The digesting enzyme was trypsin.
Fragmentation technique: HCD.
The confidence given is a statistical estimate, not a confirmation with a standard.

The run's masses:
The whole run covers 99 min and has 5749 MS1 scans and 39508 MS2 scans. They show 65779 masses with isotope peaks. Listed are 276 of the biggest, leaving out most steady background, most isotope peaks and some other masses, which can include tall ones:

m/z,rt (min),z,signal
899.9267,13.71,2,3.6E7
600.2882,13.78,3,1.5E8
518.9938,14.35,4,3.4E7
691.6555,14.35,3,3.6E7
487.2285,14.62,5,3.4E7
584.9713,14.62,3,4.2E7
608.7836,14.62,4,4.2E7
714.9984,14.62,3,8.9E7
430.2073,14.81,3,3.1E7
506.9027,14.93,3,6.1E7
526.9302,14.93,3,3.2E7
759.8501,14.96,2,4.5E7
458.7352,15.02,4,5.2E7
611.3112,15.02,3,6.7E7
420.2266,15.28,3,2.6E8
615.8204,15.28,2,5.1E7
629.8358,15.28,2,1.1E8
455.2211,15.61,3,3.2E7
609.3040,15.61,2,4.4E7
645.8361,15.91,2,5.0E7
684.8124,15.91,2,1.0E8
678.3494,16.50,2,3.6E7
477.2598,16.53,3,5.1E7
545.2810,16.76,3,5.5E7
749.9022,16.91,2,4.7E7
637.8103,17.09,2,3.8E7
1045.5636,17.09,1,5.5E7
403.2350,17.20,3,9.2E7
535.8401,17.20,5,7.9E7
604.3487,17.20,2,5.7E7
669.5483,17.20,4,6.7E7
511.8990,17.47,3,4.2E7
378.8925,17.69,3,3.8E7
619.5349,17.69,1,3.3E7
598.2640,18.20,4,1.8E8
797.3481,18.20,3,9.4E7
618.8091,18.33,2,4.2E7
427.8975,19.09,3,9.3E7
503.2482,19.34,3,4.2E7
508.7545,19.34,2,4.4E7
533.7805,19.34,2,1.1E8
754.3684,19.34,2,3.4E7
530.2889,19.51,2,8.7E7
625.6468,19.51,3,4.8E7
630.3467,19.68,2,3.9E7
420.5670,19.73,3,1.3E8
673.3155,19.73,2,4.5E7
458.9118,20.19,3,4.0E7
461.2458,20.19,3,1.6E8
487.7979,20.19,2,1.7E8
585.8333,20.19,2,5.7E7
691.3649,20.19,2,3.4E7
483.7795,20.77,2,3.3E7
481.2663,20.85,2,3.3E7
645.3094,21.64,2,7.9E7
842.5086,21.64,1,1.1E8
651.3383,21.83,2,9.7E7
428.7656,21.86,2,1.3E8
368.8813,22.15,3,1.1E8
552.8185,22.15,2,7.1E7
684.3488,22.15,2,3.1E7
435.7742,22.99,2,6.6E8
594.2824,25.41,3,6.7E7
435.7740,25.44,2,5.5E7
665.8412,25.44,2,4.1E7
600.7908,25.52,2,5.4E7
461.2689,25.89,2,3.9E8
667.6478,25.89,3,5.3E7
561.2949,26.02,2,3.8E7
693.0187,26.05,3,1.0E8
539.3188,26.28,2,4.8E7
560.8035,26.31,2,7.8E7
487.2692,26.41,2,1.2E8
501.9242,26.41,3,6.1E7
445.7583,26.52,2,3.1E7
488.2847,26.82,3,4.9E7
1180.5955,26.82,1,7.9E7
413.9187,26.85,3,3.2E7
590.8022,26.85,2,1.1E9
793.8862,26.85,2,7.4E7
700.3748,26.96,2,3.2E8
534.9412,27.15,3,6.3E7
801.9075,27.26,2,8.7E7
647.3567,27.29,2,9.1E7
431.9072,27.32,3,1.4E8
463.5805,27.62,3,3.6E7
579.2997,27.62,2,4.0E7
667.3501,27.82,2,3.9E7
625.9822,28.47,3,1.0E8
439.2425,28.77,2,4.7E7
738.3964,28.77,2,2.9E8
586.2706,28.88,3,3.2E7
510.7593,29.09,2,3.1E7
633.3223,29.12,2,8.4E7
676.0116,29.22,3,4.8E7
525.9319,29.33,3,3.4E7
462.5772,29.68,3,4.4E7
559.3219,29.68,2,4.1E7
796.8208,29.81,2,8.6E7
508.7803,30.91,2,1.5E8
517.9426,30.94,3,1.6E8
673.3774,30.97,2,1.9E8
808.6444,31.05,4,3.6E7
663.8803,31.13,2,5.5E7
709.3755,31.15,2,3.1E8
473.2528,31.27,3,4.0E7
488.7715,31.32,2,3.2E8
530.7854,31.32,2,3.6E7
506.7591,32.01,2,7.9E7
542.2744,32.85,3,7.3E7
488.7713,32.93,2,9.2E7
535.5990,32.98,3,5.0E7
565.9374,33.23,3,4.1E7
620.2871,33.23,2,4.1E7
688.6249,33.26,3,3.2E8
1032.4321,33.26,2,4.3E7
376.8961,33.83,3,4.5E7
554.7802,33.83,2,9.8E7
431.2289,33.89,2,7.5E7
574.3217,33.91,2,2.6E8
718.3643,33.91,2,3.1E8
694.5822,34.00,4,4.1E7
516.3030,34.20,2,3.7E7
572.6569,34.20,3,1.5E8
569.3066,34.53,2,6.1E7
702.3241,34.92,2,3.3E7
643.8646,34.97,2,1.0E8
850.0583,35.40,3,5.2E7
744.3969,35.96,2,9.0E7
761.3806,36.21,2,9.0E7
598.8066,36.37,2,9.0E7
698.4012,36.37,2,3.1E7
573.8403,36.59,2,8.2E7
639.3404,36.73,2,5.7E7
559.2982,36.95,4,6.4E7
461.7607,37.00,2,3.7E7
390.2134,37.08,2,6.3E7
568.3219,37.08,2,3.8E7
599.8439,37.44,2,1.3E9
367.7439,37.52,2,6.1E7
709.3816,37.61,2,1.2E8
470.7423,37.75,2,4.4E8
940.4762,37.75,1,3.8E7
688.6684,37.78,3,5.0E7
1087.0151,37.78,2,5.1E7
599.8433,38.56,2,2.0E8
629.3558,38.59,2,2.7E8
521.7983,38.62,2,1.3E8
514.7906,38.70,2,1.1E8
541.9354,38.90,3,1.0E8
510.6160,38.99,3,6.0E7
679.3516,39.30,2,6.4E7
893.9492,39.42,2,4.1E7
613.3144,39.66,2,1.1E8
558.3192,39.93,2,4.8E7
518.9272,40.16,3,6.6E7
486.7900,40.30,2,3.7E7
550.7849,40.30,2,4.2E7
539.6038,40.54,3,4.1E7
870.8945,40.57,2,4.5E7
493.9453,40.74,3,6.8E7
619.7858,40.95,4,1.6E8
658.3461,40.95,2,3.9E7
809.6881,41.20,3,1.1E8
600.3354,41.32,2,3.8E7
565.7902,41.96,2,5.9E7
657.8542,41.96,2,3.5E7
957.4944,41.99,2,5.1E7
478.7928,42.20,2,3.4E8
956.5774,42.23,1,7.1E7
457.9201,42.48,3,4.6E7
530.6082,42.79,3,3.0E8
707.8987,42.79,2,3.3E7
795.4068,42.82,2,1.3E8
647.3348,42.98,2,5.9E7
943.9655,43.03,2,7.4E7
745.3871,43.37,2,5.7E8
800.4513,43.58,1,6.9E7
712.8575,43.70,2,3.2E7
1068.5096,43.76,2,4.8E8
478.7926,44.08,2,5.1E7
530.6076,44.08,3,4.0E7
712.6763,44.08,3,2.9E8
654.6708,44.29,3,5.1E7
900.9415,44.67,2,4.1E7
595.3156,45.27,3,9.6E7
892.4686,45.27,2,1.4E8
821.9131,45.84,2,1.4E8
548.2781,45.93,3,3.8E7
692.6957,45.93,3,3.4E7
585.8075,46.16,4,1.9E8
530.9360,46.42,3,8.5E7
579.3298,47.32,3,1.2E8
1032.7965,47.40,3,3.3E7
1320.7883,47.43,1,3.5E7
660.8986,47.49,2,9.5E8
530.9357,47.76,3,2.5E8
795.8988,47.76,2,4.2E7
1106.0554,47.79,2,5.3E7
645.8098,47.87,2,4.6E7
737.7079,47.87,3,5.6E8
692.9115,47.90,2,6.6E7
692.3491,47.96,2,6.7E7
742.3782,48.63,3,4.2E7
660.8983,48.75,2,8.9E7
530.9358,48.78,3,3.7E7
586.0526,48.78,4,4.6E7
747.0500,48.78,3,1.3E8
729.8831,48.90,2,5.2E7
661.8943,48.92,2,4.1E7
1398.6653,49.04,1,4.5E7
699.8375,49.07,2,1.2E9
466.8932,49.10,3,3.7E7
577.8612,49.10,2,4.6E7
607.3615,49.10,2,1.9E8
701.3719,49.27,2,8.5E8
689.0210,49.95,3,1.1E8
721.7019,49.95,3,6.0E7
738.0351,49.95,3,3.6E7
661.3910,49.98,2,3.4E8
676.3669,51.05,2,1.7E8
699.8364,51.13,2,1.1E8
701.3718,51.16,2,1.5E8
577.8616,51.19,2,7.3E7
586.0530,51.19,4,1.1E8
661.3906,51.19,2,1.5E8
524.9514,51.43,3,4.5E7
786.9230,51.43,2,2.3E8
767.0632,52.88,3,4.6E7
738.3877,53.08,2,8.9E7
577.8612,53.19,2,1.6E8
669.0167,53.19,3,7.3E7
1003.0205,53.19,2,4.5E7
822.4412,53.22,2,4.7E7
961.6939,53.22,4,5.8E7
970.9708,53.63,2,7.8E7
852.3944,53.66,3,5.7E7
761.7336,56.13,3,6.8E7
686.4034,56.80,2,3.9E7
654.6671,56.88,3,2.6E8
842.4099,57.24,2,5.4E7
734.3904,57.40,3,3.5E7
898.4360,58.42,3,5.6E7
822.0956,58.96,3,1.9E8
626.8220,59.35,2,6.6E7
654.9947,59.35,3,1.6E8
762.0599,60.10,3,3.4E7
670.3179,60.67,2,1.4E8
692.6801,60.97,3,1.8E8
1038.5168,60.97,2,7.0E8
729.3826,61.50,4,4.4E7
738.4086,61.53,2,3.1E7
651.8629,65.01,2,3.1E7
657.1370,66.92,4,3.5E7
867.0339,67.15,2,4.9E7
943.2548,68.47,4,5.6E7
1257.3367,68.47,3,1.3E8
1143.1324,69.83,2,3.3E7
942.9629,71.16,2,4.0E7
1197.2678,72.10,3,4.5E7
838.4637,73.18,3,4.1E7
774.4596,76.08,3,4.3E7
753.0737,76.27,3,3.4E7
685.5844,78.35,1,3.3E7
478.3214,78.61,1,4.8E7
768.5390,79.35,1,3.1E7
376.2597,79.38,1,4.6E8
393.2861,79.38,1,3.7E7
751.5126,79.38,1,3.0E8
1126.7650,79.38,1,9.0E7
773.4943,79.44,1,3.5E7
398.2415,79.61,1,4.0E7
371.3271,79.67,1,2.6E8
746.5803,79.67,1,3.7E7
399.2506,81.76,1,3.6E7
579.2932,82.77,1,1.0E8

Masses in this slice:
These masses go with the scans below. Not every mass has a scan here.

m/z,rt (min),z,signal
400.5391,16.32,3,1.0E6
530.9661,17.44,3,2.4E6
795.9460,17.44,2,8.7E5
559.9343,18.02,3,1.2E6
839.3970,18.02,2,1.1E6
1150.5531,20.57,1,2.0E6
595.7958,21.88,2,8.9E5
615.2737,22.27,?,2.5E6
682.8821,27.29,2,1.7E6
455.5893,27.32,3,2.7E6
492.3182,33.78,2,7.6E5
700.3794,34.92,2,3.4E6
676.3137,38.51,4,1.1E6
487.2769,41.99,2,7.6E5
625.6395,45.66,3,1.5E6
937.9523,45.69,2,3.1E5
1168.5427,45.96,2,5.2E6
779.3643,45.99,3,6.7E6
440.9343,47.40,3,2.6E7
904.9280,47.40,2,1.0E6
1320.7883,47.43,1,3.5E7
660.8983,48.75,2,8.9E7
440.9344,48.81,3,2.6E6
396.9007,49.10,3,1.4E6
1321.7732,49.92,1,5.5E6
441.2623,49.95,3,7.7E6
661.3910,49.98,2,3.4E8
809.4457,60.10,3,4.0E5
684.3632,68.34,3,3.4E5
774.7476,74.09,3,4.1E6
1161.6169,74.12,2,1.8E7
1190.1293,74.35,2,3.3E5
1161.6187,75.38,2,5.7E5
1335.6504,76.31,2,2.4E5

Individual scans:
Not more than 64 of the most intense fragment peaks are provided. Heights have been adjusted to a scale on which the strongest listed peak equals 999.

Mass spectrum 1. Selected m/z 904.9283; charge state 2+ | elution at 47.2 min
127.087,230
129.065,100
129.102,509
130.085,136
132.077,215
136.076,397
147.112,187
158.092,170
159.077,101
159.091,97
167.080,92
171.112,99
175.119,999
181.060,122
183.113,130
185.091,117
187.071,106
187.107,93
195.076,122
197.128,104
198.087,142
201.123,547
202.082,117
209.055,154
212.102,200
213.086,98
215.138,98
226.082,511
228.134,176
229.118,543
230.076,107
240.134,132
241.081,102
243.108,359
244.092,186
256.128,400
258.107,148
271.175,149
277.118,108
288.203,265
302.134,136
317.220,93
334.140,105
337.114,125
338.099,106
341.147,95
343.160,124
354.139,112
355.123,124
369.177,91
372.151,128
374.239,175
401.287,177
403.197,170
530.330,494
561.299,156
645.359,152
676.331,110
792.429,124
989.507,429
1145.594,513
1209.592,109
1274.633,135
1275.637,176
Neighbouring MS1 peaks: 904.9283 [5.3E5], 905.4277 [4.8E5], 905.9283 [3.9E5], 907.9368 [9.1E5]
Suggested sequence: VENQEGVM(+15.99)NFDEILR
Chance of being right: 99%
Fragment annotation: 175.119 -> y1 +R, 288.203 -> y2 +L, 401.287 -> y3 +I, 530.330 -> y4 +E, 645.359 -> y5 +D, 792.429 -> y6 +F, 1209.592 -> y10, 229.118 -> b2 +VE, 343.160 -> b3 +N, 158.092 -> y1-NH3, 271.175 -> y2-NH3, 989.507 -> y8-CH4SO, 1145.594 -> y10-CH4SO, 1274.633 -> y11-CH4SO, 201.123 -> a2, 354.139 -> internal ENQ-H2O, 372.151 -> internal ENQ, 1275.637 -> y11-CH4SO iso1

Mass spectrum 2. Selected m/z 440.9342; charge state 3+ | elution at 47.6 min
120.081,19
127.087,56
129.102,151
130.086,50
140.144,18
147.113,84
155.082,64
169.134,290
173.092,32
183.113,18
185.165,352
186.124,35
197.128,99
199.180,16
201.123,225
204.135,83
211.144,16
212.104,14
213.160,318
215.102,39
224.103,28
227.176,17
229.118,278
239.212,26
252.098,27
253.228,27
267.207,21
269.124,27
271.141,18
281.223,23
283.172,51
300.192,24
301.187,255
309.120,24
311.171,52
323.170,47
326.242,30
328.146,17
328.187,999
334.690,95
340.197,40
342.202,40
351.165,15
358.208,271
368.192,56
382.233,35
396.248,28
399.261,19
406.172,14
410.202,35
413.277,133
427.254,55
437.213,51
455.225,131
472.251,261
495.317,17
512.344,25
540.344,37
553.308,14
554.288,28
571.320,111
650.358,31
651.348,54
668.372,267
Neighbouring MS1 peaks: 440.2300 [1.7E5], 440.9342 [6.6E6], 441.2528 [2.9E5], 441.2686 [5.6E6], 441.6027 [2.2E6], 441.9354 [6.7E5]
Suggested sequence: LVDLVIPVNGPGK
Chance of being right: 98%
Fragment annotation: 147.113 -> y1 +K, 204.135 -> y2 +G, 301.187 -> y3 +P, 358.208 -> y4 +G, 472.251 -> y5 +N, 571.320 -> y6 +V, 668.372 -> y7 +P, 334.690 -> y7++, 213.160 -> b2 +LV, 328.187 -> b3 +D, 540.344 -> b5 +LV, 129.102 -> y1-H2O, 130.086 -> y1-NH3, 186.124 -> y2-H2O, 340.197 -> y4-H2O, 455.225 -> y5-NH3, 554.288 -> y6-NH3, 651.348 -> y7-NH3, 185.165 -> a2, 300.192 -> a3, 512.344 -> a5, 127.087 -> internal GP-CO, 155.082 -> internal GP, 169.134 -> internal PV-CO, 197.128 -> internal PV, 201.123 -> internal DL-CO, 211.144 -> internal IP, 212.104 -> internal GPG, 215.102 -> internal VD, 229.118 -> internal DL, 269.124 -> internal NGP, 271.141 -> internal VNG, 311.171 -> internal PVN, 326.242 -> internal LVI, 368.192 -> internal PVNG, 427.254 -> internal VDLV

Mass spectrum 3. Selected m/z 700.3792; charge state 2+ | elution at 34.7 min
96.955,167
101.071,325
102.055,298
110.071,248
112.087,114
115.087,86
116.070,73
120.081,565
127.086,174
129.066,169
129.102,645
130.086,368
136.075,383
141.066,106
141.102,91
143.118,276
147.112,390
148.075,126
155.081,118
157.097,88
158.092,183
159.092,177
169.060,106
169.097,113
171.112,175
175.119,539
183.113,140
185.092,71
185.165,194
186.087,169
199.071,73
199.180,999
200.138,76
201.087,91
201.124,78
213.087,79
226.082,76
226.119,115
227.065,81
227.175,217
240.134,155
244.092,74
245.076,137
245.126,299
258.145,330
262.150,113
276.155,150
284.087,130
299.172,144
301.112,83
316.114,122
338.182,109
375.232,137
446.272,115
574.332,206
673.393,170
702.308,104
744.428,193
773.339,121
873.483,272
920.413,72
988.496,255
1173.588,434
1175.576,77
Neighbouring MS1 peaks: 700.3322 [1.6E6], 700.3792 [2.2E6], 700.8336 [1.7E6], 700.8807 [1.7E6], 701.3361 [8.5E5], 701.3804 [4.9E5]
Suggested sequence: IIGQDEAVQAISR
Chance of being right: 99%
Fragment annotation: 175.119 -> y1 +R, 262.150 -> y2 +S, 375.232 -> y3 +I, 446.272 -> y4 +A, 574.332 -> y5 +Q, 673.393 -> y6 +V, 744.428 -> y7 +A, 873.483 -> y8 +E, 988.496 -> y9 +D, 1173.588 -> y11 +GQ, 227.175 -> b2 +II, 158.092 -> y1-NH3, 245.126 -> y2-NH3, 199.180 -> a2, 299.172 -> internal IGQ, 301.112 -> internal GQD, 316.114 -> internal DEA, 101.071 -> imm. Q, 102.055 -> imm. E, 112.087 -> imm. R-NH3

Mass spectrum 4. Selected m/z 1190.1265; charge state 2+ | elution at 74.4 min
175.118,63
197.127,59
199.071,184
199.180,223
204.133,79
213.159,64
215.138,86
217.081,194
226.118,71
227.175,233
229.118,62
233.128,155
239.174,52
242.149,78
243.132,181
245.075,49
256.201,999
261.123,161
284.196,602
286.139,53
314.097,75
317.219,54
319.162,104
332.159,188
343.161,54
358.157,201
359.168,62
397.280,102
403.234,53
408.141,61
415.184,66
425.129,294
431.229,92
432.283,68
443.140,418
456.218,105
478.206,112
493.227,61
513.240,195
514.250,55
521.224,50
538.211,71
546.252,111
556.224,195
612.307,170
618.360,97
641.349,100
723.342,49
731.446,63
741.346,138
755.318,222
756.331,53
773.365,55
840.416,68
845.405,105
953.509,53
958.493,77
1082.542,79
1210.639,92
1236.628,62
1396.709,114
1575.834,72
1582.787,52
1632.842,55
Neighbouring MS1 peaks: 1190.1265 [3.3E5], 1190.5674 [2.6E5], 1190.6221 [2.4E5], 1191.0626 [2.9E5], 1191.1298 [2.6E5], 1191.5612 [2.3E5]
Suggested sequence: (+57.02)-LLIEDYPYAVDGLEIWTAIK
Chance of being right: 35%
Fragment annotation: 432.283 -> y4, 618.360 -> y5 +W, 731.446 -> y6 +I, 1575.834 -> y14, 284.196 -> b2 +(+57.02)-LL, 397.280 -> b3 +I, 641.349 -> b5 +ED, 256.201 -> a2, 286.139 -> internal AVD, 332.159 -> internal PYA, 343.161 -> internal AVDG, 358.157 -> internal IED, 359.168 -> internal WTA, 408.141 -> internal EDY, 415.184 -> internal DGLE, 431.229 -> internal PYAV, 521.224 -> internal IEDY, 546.252 -> internal PYAVD

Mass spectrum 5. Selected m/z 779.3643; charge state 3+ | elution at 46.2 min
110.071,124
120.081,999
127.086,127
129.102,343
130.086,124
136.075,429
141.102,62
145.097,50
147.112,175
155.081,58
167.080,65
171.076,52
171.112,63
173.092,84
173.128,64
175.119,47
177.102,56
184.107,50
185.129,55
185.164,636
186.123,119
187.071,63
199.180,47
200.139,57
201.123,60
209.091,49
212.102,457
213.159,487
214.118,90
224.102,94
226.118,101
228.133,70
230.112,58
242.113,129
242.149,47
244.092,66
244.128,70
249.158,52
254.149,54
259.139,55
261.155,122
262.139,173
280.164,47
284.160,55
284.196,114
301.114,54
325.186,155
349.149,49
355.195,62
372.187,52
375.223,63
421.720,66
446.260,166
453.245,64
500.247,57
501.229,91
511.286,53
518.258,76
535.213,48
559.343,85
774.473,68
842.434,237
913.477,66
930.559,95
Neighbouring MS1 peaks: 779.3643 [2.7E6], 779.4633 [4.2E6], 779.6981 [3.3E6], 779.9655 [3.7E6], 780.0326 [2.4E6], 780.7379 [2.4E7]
Suggested sequence: YGQDAINVGDEGGFAPNIQENK
Chance of being right: 90%
Fragment annotation: 147.112 -> y1 +K, 261.155 -> y2 +N, 518.258 -> y4 +QE, 842.434 -> y7 +PNI, 421.720 -> y7++, 913.477 -> y8 +A, 349.149 -> b3 +YGQ, 535.213 -> b5 +DA, 129.102 -> y1-H2O, 130.086 -> y1-NH3, 244.128 -> y2-NH3, 372.187 -> y3-H2O, 500.247 -> y4-H2O, 501.229 -> y4-NH3, 244.092 -> internal EGG, 301.114 -> internal GQD, 325.186 -> internal PNI, 453.245 -> internal PNIQ, 120.081 -> imm. F, 136.075 -> imm. Y

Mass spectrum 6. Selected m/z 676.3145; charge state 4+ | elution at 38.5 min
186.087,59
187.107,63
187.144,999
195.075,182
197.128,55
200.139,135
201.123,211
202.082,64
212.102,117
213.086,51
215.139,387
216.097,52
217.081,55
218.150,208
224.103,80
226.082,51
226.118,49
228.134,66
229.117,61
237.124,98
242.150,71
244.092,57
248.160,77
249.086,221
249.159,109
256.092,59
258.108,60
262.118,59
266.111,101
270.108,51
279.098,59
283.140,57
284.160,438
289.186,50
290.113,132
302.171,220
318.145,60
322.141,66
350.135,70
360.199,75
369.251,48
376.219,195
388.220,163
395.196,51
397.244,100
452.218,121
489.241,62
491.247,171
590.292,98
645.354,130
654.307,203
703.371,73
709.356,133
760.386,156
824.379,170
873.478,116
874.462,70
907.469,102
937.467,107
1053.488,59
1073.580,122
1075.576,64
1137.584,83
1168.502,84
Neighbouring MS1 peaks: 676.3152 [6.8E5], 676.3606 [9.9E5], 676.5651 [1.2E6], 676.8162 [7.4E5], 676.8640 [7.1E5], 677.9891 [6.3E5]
Suggested sequence: NPATYLDHGETVHVDGDNLYDSAAK
Chance of being right: 90%
Fragment annotation: 218.150 -> y2 +AK, 289.186 -> y3 +A, 376.219 -> y4 +S, 491.247 -> y5 +D, 654.307 -> y6 +Y, 1053.488 -> y10, 1168.502 -> y11 +D, 212.102 -> b2 +NP, 283.140 -> b3 +A, 200.139 -> y2-H2O, 201.123 -> y2-NH3, 237.124 -> y5-H2O++, 195.075 -> b2-NH3, 266.111 -> b3-NH3

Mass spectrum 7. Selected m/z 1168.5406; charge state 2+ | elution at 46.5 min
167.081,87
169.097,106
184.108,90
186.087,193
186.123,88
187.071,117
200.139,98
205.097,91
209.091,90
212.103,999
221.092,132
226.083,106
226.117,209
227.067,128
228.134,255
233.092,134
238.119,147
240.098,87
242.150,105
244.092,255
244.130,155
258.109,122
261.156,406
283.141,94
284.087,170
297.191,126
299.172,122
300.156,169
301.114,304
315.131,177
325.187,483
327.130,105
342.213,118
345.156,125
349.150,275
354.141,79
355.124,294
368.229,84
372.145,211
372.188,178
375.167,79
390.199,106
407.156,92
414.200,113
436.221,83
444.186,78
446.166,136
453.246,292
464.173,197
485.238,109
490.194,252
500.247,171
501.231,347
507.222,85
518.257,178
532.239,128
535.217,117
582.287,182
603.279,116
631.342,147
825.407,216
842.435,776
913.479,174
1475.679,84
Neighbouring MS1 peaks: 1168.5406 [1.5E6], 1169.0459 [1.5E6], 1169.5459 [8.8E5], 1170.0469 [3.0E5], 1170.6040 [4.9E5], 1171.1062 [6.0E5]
Same neutral mass as scan 5, in a different charge state and at about the same time. Shared peaks include that scan's b3, b5, y2, y4, y7 and y8.
Suggested sequence: YGQDAINVGDEGGFAPNIQENK
Chance of being right: 99%
Fragment annotation: 261.156 -> y2 +NK, 390.199 -> y3 +E, 518.257 -> y4 +Q, 631.342 -> y5 +I, 842.435 -> y7 +PN, 913.479 -> y8 +A, 1475.679 -> y14, 221.092 -> b2 +YG, 349.150 -> b3 +Q, 464.173 -> b4 +D, 535.217 -> b5 +A, 244.130 -> y2-NH3, 372.188 -> y3-H2O, 500.247 -> y4-H2O, 501.231 -> y4-NH3, 825.407 -> y7-NH3, 446.166 -> b4-H2O, 507.222 -> a5, 226.083 -> internal EGG-H2O, 244.092 -> internal EGG, 283.141 -> internal APN, 299.172 -> internal AIN, 300.156 -> internal DAI, 301.114 -> internal GQD, 315.131 -> internal QDA, 325.187 -> internal PNI, 414.200 -> internal DAIN, 453.246 -> internal PNIQ, 485.238 -> internal NIQE, 582.287 -> internal PNIQE

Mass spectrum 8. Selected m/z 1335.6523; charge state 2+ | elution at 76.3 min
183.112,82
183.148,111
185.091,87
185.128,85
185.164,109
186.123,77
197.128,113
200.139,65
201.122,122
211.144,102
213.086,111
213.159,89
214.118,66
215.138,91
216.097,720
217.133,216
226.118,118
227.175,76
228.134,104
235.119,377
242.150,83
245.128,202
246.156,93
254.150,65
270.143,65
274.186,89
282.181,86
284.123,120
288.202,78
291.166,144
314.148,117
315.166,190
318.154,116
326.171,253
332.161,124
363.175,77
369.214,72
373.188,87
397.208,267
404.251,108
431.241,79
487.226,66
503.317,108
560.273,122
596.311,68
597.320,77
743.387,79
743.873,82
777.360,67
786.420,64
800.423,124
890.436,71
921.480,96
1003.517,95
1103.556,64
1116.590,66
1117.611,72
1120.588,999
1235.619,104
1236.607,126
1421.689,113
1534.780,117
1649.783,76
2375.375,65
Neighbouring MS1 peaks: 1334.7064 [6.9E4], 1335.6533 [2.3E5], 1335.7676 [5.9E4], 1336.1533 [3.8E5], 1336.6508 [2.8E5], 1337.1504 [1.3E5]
Suggested sequence: TNVFDPFSLDLWDPFQNFQLAR
Chance of being right: 90%
Fragment annotation: 246.156 -> y2 +AR, 1120.588 -> y9, 1235.619 -> y10 +D, 1421.689 -> y11 +W, 1534.780 -> y12 +L, 216.097 -> b2 +TN, 315.166 -> b3 +V, 1103.556 -> y9-NH3, 314.148 -> internal PFS-H2O, 332.161 -> internal PFS, 373.188 -> internal PFQ, 487.226 -> internal PFQN, 560.273 -> internal PFSLD

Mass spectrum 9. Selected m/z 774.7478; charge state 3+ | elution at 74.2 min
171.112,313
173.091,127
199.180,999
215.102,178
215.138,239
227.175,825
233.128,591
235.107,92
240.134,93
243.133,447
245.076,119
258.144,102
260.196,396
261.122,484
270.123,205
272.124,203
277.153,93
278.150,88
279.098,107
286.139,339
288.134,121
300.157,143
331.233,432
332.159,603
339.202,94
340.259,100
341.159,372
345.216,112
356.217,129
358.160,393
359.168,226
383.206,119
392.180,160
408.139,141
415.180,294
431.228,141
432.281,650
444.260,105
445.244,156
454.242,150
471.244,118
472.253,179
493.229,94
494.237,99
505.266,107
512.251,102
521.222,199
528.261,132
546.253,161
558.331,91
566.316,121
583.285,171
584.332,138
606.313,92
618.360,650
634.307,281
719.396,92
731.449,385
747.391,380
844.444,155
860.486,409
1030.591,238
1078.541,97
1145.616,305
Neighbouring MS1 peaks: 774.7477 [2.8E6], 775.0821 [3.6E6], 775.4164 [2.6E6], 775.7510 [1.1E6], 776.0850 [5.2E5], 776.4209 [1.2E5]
Suggested sequence: LLIEDYPYAVDGLEIWTAIK
Chance of being right: 99%
Fragment annotation: 260.196 -> y2 +IK, 331.233 -> y3 +A, 432.281 -> y4 +T, 618.360 -> y5 +W, 731.449 -> y6 +I, 860.486 -> y7 +E, 1030.591 -> y9 +GL, 1145.616 -> y10 +D, 227.175 -> b2 +LL, 340.259 -> b3 +I, 584.332 -> b5 +ED, 747.391 -> b6 +Y, 844.444 -> b7 +P, 1078.541 -> b9 +YA, 566.316 -> b5-H2O, 199.180 -> a2, 719.396 -> a6, 171.112 -> internal AV, 173.091 -> internal TA, 215.102 -> internal VD, 215.138 -> internal IE-CO, 233.128 -> internal YP-CO, 235.107 -> internal YA, 243.133 -> internal IE, 245.076 -> internal ED, 261.122 -> internal YP, 270.123 -> internal WT-H2O, 272.124 -> internal VDG, 279.098 -> internal DY, 286.139 -> internal AVD, 288.134 -> internal WT, 300.157 -> internal GLE, 332.159 -> internal PYA, 341.159 -> internal WTA-H2O, 356.217 -> internal LIE, 358.160 -> internal IED, 359.168 -> internal WTA, 408.139 -> internal EDY, 415.180 -> internal DGLE, 431.228 -> internal PYAV, 471.244 -> internal LIED, 472.253 -> internal IWTA, 521.222 -> internal IEDY, 546.253 -> internal PYAVD

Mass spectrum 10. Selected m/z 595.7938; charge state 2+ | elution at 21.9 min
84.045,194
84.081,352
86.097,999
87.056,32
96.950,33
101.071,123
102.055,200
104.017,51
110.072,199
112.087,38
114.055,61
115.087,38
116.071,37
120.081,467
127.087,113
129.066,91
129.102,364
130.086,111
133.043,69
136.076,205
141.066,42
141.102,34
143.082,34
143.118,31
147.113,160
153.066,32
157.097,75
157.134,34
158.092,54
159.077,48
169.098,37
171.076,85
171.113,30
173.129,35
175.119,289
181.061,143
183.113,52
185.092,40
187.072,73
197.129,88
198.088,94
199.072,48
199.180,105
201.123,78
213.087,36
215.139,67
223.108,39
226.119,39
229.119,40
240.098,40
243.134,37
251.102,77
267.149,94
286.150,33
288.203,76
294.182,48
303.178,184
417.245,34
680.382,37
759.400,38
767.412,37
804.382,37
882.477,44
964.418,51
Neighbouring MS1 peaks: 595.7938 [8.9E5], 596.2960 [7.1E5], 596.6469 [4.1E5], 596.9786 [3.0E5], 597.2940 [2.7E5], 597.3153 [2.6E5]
Suggested sequence: LLC(+57.02)NTGDEIR
Chance of being right: 98%
Fragment annotation: 175.119 -> y1 +R, 288.203 -> y2 +I, 417.245 -> y3 +E, 804.382 -> y7, 964.418 -> y8 +C(+57.02), 158.092 -> y1-NH3, 199.180 -> a2, 84.045 -> imm. E-H2O, 86.097 -> imm. L/I, 87.056 -> imm. N, 102.055 -> imm. E, 112.087 -> imm. R-NH3, 133.043 -> imm. C(cam)

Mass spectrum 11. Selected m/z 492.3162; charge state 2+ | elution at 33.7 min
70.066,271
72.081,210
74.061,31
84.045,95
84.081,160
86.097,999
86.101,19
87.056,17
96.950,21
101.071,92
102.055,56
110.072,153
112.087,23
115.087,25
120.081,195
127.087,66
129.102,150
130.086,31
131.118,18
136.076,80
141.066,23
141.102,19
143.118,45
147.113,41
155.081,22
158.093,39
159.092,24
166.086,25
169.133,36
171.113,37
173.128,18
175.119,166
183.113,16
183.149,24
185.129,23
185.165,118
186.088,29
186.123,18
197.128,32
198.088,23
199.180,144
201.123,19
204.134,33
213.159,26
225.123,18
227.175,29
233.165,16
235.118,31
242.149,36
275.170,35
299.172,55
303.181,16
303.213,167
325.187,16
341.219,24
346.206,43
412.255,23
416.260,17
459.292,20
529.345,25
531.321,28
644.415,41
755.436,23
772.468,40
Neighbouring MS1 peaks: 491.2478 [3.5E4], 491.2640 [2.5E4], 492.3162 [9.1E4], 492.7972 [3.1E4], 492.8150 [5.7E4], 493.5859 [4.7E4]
Suggested sequence: LINALIAAGK
Chance of being right: 99%
Fragment annotation: 147.113 -> y1 +K, 204.134 -> y2 +G, 275.170 -> y3 +A, 346.206 -> y4 +A, 459.292 -> y5 +I, 227.175 -> b2 +LI, 341.219 -> b3 +N, 412.255 -> b4 +A, 129.102 -> y1-H2O, 130.086 -> y1-NH3, 186.123 -> y2-H2O, 199.180 -> a2, 299.172 -> internal INA, 84.081 -> imm. K-NH3, 86.097 -> imm. L/I, 87.056 -> imm. N

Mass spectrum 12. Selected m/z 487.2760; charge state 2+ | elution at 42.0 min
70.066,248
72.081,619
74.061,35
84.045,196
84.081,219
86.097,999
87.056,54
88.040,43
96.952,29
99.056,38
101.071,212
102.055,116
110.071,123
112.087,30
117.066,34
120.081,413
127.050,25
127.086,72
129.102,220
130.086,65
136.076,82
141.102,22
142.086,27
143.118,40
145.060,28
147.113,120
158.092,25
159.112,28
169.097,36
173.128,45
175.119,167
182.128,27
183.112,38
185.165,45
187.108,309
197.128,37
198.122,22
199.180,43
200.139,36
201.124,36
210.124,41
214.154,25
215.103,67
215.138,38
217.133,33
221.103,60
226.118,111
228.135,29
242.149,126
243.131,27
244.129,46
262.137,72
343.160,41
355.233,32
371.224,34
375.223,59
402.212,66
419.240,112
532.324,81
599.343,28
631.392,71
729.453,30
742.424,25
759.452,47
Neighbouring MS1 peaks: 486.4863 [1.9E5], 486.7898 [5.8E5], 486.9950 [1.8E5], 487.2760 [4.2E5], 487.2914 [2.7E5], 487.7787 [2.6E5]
Suggested sequence: DVQVLPFR
Chance of being right: 99%
Fragment annotation: 175.119 -> y1 +R, 419.240 -> y3 +PF, 532.324 -> y4 +L, 631.392 -> y5 +V, 759.452 -> y6 +Q, 215.103 -> b2 +DV, 343.160 -> b3 +Q, 158.092 -> y1-NH3, 402.212 -> y3-NH3, 742.424 -> y6-NH3, 88.040 -> a1, 187.108 -> a2, 200.139 -> internal VQ-CO, 228.135 -> internal VQ, 70.066 -> imm. P, 72.081 -> imm. V, 84.045 -> imm. Q-NH3, 86.097 -> imm. L/I, 101.071 -> imm. Q, 112.087 -> imm. R-NH3, 120.081 -> imm. F

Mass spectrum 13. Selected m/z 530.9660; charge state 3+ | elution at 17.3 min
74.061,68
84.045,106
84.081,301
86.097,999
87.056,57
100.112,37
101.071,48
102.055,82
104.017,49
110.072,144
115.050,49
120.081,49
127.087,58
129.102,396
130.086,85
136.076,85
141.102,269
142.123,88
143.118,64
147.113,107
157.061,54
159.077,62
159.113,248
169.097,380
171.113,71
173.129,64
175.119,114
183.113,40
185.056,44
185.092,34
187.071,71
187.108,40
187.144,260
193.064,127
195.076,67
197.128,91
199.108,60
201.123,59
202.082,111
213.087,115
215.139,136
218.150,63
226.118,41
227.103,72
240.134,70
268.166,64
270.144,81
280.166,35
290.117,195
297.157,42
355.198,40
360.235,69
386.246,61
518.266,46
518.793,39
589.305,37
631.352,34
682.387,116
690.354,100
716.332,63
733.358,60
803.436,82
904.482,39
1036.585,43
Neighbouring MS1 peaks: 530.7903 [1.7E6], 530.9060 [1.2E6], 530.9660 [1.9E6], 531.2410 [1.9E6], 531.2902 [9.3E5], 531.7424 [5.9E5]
Suggested sequence: SVPAVTPEKPQAPAAK
Chance of being right: 90%
Fragment annotation: 147.113 -> y1 +K, 74.061 -> y1++, 218.150 -> y2 +A, 386.246 -> y4 +PA, 682.387 -> y7 +PQA, 1036.585 -> y10 +PEK, 518.793 -> y10++, 187.108 -> b2 +SV, 355.198 -> b4 +PA, 129.102 -> y1-H2O, 130.086 -> y1-NH3, 201.123 -> y2-NH3, 169.097 -> b2-H2O, 159.113 -> a2, 84.045 -> imm. E-H2O, 84.081 -> imm. K-NH3, 101.071 -> imm. Q, 102.055 -> imm. E

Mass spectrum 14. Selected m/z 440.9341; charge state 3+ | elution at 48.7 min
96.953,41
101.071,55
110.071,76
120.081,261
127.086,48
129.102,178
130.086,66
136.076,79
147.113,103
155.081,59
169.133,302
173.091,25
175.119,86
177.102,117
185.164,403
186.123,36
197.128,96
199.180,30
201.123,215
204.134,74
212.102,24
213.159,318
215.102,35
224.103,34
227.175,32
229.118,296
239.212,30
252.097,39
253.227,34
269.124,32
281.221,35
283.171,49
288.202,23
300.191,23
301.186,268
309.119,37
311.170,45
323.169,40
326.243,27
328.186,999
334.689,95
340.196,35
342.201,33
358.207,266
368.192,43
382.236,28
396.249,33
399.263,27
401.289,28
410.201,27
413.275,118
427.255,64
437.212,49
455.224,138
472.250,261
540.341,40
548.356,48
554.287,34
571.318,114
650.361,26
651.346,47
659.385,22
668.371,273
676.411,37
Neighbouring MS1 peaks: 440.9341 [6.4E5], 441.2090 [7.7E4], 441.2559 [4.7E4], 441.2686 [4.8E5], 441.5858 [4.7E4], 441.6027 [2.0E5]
Same precursor as scan 2. Shared peaks include that scan's y1, y2, y3, y4, y5, y6, y7 and y7++.
Suggested sequence: LVDLVIPVNGPGK
Chance of being right: 99%
Fragment annotation: 147.113 -> y1 +K, 204.134 -> y2 +G, 301.186 -> y3 +P, 358.207 -> y4 +G, 472.250 -> y5 +N, 571.318 -> y6 +V, 668.371 -> y7 +P, 334.689 -> y7++, 213.159 -> b2 +LV, 328.186 -> b3 +D, 540.341 -> b5 +LV, 129.102 -> y1-H2O, 130.086 -> y1-NH3, 186.123 -> y2-H2O, 340.196 -> y4-H2O, 455.224 -> y5-NH3, 554.287 -> y6-NH3, 651.346 -> y7-NH3, 185.164 -> a2, 300.191 -> a3, 127.086 -> internal GP-CO, 155.081 -> internal GP, 169.133 -> internal PV-CO, 197.128 -> internal PV, 201.123 -> internal DL-CO, 212.102 -> internal GPG, 215.102 -> internal VD, 229.118 -> internal DL, 269.124 -> internal NGP, 311.170 -> internal PVN, 326.243 -> internal LVI, 368.192 -> internal PVNG, 427.255 -> internal VDLV

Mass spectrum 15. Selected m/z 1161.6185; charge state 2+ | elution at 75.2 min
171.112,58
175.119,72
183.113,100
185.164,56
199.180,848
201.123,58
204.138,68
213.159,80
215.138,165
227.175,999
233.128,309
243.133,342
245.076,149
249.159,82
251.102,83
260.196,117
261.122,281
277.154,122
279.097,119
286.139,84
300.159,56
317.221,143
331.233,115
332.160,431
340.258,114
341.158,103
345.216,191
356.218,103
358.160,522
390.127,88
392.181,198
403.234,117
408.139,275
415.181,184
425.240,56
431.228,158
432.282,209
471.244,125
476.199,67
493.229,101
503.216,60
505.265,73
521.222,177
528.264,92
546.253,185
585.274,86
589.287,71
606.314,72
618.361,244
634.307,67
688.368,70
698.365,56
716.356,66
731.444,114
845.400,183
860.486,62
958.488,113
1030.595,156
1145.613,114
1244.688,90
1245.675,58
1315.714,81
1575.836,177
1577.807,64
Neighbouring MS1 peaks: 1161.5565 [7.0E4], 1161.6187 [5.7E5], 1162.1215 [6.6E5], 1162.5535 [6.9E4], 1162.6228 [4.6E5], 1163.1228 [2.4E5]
Same neutral mass as scan 9, in a different charge state. Shared peaks include scan 9's y2, y3, y4, y5, y6, y7, y9 and y10.
Suggested sequence: LLIEDYPYAVDGLEIWTAIK
Chance of being right: 99%
Fragment annotation: 260.196 -> y2 +IK, 331.233 -> y3 +A, 432.282 -> y4 +T, 618.361 -> y5 +W, 731.444 -> y6 +I, 860.486 -> y7 +E, 1030.595 -> y9 +GL, 1145.613 -> y10 +D, 1244.688 -> y11 +V, 1315.714 -> y12 +A, 1575.836 -> y14 +PY, 227.175 -> b2 +LL, 340.258 -> b3 +I, 199.180 -> a2, 286.139 -> internal AVD, 332.160 -> internal PYA, 356.218 -> internal LIE, 358.160 -> internal IED, 390.127 -> internal EDY-H2O, 408.139 -> internal EDY, 415.181 -> internal DGLE, 431.228 -> internal PYAV, 471.244 -> internal LIED, 521.222 -> internal IEDY, 546.253 -> internal PYAVD

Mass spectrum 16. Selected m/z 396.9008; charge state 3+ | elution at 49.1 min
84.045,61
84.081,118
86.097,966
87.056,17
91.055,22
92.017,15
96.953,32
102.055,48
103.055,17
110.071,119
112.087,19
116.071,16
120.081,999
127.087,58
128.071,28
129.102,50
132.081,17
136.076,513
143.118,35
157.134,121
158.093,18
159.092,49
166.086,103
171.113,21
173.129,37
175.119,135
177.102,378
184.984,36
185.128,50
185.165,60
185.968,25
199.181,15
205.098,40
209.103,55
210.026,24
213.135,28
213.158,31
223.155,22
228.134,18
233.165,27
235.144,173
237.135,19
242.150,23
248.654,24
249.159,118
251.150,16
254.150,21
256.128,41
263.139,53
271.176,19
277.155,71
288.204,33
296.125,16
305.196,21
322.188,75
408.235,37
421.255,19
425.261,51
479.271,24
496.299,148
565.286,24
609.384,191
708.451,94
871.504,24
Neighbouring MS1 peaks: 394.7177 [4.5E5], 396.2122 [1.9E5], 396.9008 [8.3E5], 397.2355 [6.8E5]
Suggested sequence: GFIYVIAHIR
Chance of being right: 99%
Fragment annotation: 175.119 -> y1 +R, 288.204 -> y2 +I, 425.261 -> y3 +H, 213.135 -> y3++, 496.299 -> y4 +A, 248.654 -> y4++, 609.384 -> y5 +I, 305.196 -> y5++, 708.451 -> y6 +V, 205.098 -> b2 +GF, 158.093 -> y1-NH3, 271.176 -> y2-NH3, 408.235 -> y3-NH3, 479.271 -> y4-NH3, 177.102 -> a2, 157.134 -> internal IA-CO, 185.128 -> internal IA, 185.165 -> internal VI-CO, 209.103 -> internal AH, 213.158 -> internal VI, 223.155 -> internal HI-CO, 235.144 -> internal YV-CO, 249.159 -> internal IY-CO, 251.150 -> internal HI, 263.139 -> internal YV, 277.155 -> internal IY, 322.188 -> internal IAH, 421.255 -> internal VIAH, 86.097 -> imm. L/I, 110.071 -> imm. H, 112.087 -> imm. R-NH3, 120.081 -> imm. F, 136.076 -> imm. Y

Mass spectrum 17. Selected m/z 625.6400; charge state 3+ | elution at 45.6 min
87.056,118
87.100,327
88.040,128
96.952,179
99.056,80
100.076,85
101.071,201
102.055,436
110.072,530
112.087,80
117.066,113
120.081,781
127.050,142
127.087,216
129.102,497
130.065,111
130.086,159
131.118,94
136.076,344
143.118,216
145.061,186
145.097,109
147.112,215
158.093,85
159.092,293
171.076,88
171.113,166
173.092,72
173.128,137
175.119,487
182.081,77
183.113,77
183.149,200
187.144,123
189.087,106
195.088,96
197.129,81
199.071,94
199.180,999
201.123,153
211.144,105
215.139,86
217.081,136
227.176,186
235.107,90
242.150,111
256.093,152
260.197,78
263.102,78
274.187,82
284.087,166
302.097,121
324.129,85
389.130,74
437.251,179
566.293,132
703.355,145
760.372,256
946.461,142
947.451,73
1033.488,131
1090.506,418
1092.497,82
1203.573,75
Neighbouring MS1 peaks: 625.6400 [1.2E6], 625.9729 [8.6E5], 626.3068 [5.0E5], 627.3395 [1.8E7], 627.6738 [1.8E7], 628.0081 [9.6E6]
Suggested sequence: LLGSEGDIGSWGHEYVR
Chance of being right: 99%
Fragment annotation: 175.119 -> y1 +R, 274.187 -> y2 +V, 437.251 -> y3 +Y, 566.293 -> y4 +E, 703.355 -> y5 +H, 760.372 -> y6 +G, 946.461 -> y7 +W, 1033.488 -> y8 +S, 1090.506 -> y9 +G, 1203.573 -> y10 +I, 227.176 -> b2 +LL, 158.093 -> y1-NH3, 199.180 -> a2, 284.087 -> internal EGD-H2O, 302.097 -> internal EGD, 324.129 -> internal GHE, 389.130 -> internal SEGD, 88.040 -> imm. D, 102.055 -> imm. E, 110.072 -> imm. H, 112.087 -> imm. R-NH3, 136.076 -> imm. Y, 159.092 -> imm. W

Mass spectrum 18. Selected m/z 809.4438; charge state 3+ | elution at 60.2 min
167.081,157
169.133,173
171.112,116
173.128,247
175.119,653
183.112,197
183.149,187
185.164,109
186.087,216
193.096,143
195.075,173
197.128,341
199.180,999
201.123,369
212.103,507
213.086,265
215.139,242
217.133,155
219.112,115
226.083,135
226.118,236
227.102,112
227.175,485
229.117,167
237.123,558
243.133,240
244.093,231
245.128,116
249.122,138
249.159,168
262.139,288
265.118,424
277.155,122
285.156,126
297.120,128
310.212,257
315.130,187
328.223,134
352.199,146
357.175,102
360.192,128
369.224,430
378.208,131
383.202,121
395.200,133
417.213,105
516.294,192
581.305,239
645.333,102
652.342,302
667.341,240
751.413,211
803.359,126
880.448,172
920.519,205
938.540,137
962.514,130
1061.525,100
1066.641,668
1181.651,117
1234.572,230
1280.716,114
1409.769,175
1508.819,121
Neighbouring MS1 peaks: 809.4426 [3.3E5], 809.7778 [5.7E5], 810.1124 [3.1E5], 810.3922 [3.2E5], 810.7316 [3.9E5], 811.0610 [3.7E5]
Suggested sequence: LITYLENAVEVDPERPVLIDK
Chance of being right: 90%
Fragment annotation: 262.139 -> y2 +DK, 1181.651 -> y10, 1280.716 -> y11 +V, 1409.769 -> y12 +E, 1508.819 -> y13 +V, 227.175 -> b2 +LI, 328.223 -> b3 +T, 310.212 -> b3-H2O, 199.180 -> a2, 285.156 -> internal NAV, 297.120 -> internal ENA-H2O, 315.130 -> internal ENA, 357.175 -> internal LEN, 383.202 -> internal PER

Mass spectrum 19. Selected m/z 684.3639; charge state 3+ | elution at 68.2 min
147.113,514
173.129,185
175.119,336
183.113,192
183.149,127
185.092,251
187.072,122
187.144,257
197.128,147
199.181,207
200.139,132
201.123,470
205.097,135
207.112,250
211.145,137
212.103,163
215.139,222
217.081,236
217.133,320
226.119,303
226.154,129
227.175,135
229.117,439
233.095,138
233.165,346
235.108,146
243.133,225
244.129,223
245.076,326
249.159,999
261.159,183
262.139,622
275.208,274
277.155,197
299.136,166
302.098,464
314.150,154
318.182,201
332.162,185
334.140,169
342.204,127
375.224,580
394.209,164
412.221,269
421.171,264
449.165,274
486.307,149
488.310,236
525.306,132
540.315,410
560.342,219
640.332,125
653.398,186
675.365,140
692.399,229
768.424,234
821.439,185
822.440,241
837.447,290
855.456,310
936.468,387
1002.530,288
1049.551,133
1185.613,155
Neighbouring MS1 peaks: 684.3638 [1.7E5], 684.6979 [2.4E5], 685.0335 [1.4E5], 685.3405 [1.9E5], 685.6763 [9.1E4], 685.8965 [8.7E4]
Suggested sequence: IPGGSLKDSFLDEGFILDK
Chance of being right: 60%
Alternative assignments: KPGGSLIDSFLDEGFILDK, 30%
Fragment annotation (best match): 147.113 -> y1 +K, 262.139 -> y2 +D, 375.224 -> y3 +L, 488.310 -> y4 +I, 692.399 -> y6 +GF, 821.439 -> y7 +E, 936.468 -> y8 +D, 1049.551 -> y9 +L, 211.145 -> b2 +IP, 412.221 -> b5 +GGS, 525.306 -> b6 +L, 653.398 -> b7 +K, 768.424 -> b8 +D, 855.456 -> b9 +S, 1002.530 -> b10 +F, 244.129 -> y2-H2O, 675.365 -> y6-NH3, 394.209 -> b5-H2O, 837.447 -> b9-H2O, 183.149 -> a2, 212.103 -> internal PGG, 299.136 -> internal PGGS, 302.098 -> internal DEG, 318.182 -> internal GFI, 334.140 -> internal EGF, 342.204 -> internal ILD, 449.165 -> internal DEGF, 540.315 -> internal PGGSLK

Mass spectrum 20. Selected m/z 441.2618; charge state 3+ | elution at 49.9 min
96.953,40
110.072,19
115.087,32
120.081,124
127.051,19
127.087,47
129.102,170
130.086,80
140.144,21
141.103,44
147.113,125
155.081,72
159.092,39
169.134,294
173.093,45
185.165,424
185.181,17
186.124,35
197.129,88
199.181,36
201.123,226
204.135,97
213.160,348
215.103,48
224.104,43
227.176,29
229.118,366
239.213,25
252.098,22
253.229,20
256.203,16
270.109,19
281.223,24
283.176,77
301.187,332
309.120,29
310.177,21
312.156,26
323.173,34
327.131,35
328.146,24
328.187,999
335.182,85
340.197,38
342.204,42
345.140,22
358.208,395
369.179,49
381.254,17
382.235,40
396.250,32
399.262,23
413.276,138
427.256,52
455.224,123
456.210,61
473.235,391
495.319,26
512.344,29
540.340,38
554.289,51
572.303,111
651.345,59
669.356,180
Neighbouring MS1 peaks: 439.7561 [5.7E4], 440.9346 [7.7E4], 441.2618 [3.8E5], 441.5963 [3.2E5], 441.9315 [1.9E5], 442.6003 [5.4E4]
Compared with scan 2, this peptide measures about 0.98 Da heavier. Shared peaks include scan 2's b2, b3, b5, y1, y2, y3 and y4. Moved by the same mass, divided by the ion's charge: scan 2's y5 to 473.235, y6 to 572.303, y7 to 669.356, y7++ to 335.182.
Suggested sequence: LVDLVIPVN(+0.98)GPGK
Chance of being right: 99%
Fragment annotation: 147.113 -> y1 +K, 204.135 -> y2 +G, 301.187 -> y3 +P, 358.208 -> y4 +G, 473.235 -> y5 +N(+0.98), 572.303 -> y6 +V, 669.356 -> y7 +P, 335.182 -> y7++, 213.160 -> b2 +LV, 328.187 -> b3 +D, 540.340 -> b5 +LV, 129.102 -> y1-H2O, 130.086 -> y1-NH3, 186.124 -> y2-H2O, 283.176 -> y3-H2O, 340.197 -> y4-H2O, 456.210 -> y5-NH3, 310.177 -> b3-H2O, 185.165 -> a2, 512.344 -> a5, 127.087 -> internal GP-CO, 155.081 -> internal GP, 169.134 -> internal PV-CO, 197.129 -> internal PV, 201.123 -> internal DL-CO, 215.103 -> internal VD, 229.118 -> internal DL, 270.109 -> internal N(+0.98)GP, 312.156 -> internal PVN(+0.98), 327.131 -> internal N(+0.98)GPG, 369.179 -> internal PVN(+0.98)G, 427.256 -> internal VDLV

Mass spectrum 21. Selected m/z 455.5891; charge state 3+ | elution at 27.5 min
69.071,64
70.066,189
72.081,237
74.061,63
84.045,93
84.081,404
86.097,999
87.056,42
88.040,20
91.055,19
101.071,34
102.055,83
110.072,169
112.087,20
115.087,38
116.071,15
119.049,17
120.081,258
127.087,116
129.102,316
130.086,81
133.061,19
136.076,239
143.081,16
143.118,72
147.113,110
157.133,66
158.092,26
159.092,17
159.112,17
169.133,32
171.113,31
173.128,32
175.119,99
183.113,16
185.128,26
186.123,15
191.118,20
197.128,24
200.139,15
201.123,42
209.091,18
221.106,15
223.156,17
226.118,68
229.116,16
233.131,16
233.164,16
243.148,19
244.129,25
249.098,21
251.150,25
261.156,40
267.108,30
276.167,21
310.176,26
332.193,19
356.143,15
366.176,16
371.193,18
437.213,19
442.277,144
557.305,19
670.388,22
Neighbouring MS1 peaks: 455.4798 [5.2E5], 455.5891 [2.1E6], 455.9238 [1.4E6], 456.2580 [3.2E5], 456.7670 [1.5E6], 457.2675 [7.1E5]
Suggested sequence: IAVEHLEQIANK
Chance of being right: 90%
Fragment annotation: 147.113 -> y1 +K, 74.061 -> y1++, 261.156 -> y2 +N, 332.193 -> y3 +A, 185.128 -> b2 +IA, 129.102 -> y1-H2O, 130.086 -> y1-NH3, 243.148 -> y2-H2O, 244.129 -> y2-NH3, 157.133 -> a2, 366.176 -> internal VEH, 371.193 -> internal LEQ, 437.213 -> internal AVEH, 72.081 -> imm. V, 84.045 -> imm. E-H2O, 84.081 -> imm. K-NH3, 86.097 -> imm. L/I, 87.056 -> imm. N, 101.071 -> imm. Q, 102.055 -> imm. E, 110.072 -> imm. H

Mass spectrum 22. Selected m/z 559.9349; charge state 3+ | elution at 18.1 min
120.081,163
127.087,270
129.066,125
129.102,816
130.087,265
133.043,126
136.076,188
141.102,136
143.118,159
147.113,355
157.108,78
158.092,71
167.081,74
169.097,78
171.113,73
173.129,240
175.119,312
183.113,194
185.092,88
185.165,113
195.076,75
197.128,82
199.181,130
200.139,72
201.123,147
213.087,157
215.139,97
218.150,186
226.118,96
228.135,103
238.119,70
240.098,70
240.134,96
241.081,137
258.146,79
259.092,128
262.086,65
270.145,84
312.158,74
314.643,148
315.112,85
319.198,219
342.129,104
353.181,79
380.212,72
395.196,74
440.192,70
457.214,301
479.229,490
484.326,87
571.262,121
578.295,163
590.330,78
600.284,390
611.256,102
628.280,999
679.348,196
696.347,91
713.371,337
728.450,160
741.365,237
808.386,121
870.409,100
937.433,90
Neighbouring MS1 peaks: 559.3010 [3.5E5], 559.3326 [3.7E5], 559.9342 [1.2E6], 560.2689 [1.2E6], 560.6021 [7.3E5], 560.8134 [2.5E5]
Suggested sequence: RQGDNGLEETVC(+57.02)TAK
Chance of being right: 99%
Fragment annotation: 147.113 -> y1 +K, 218.150 -> y2 +A, 319.198 -> y3 +T, 479.229 -> y4 +C(+57.02), 578.295 -> y5 +V, 679.348 -> y6 +T, 808.386 -> y7 +E, 937.433 -> y8 +E, 457.214 -> b4, 571.262 -> b5 +N, 628.280 -> b6 +G, 314.643 -> b6++, 741.365 -> b7 +L, 870.409 -> b8 +E, 600.284 -> b11++ +ETV, 129.102 -> y1-H2O, 130.087 -> y1-NH3, 200.139 -> y2-H2O, 201.123 -> y2-NH3, 440.192 -> b4-NH3, 611.256 -> b6-NH3, 713.371 -> a7, 143.118 -> internal GL-CO, 171.113 -> internal GL, 241.081 -> internal EE-H2O, 259.092 -> internal EE, 262.086 -> internal C(+57.02)T, 133.043 -> imm. C(cam)

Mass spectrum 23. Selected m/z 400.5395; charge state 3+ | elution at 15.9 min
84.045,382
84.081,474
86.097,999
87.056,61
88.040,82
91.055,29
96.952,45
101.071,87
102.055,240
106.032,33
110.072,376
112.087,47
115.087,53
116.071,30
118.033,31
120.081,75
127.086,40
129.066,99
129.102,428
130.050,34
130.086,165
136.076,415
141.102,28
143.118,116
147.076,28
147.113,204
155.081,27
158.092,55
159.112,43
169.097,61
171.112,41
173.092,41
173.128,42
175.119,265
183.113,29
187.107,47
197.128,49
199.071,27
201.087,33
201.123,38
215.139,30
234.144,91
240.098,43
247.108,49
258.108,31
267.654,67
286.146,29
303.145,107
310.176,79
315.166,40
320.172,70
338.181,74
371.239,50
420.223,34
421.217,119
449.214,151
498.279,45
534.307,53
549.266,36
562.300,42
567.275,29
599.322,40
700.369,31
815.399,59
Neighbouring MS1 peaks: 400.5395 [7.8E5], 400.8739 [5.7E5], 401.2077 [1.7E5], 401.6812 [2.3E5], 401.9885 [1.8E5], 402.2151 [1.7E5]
Suggested sequence: YREIAEQYK
Chance of being right: 99%
Fragment annotation: 147.113 -> y1 +K, 310.176 -> y2 +Y, 567.275 -> y4 +EQ, 320.172 -> b2 +YR, 449.214 -> b3 +E, 562.300 -> b4 +I, 129.102 -> y1-H2O, 130.086 -> y1-NH3, 147.076 -> y2-NH3++, 420.223 -> y3-H2O, 549.266 -> y4-H2O, 303.145 -> b2-NH3, 421.217 -> a3, 84.045 -> imm. E-H2O, 84.081 -> imm. K-NH3, 86.097 -> imm. L/I, 101.071 -> imm. Q, 102.055 -> imm. E, 112.087 -> imm. R-NH3, 136.076 -> imm. Y

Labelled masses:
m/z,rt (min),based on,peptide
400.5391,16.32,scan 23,YREIAEQYK
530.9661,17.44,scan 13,SVPAVTPEKPQAPAAK
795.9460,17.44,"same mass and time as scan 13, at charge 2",SVPAVTPEKPQAPAAK
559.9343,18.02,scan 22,RQGDNGLEETVC(+57.02)TAK
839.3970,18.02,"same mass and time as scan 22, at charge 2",RQGDNGLEETVC(+57.02)TAK
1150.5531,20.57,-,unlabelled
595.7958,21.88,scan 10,LLC(+57.02)NTGDEIR
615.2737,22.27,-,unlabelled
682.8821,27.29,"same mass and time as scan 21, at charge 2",IAVEHLEQIANK
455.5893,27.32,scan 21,IAVEHLEQIANK
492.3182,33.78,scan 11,LINALIAAGK
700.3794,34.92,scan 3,IIGQDEAVQAISR
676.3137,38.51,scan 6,NPATYLDHGETVHVDGDNLYDSAAK
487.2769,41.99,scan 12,DVQVLPFR
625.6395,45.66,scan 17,LLGSEGDIGSWGHEYVR
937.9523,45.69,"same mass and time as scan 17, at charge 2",LLGSEGDIGSWGHEYVR
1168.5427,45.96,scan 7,YGQDAINVGDEGGFAPNIQENK
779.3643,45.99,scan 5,YGQDAINVGDEGGFAPNIQENK
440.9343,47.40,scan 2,LVDLVIPVNGPGK
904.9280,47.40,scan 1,VENQEGVM(+15.99)NFDEILR
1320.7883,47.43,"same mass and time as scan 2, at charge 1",LVDLVIPVNGPGK
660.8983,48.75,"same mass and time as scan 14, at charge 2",LVDLVIPVNGPGK
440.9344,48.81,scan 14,LVDLVIPVNGPGK
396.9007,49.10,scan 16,GFIYVIAHIR
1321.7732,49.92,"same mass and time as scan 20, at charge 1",LVDLVIPVN(+0.98)GPGK
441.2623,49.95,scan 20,LVDLVIPVN(+0.98)GPGK
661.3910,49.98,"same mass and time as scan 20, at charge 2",LVDLVIPVN(+0.98)GPGK
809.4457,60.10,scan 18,LITYLENAVEVDPERPVLIDK
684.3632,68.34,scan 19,IPGGSLKDSFLDEGFILDK (uncertain)
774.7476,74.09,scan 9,LLIEDYPYAVDGLEIWTAIK
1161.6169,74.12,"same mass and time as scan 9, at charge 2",LLIEDYPYAVDGLEIWTAIK
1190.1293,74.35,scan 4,(+57.02)-LLIEDYPYAVDGLEIWTAIK (only a guess)
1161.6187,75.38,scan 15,LLIEDYPYAVDGLEIWTAIK
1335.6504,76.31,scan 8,TNVFDPFSLDLWDPFQNFQLAR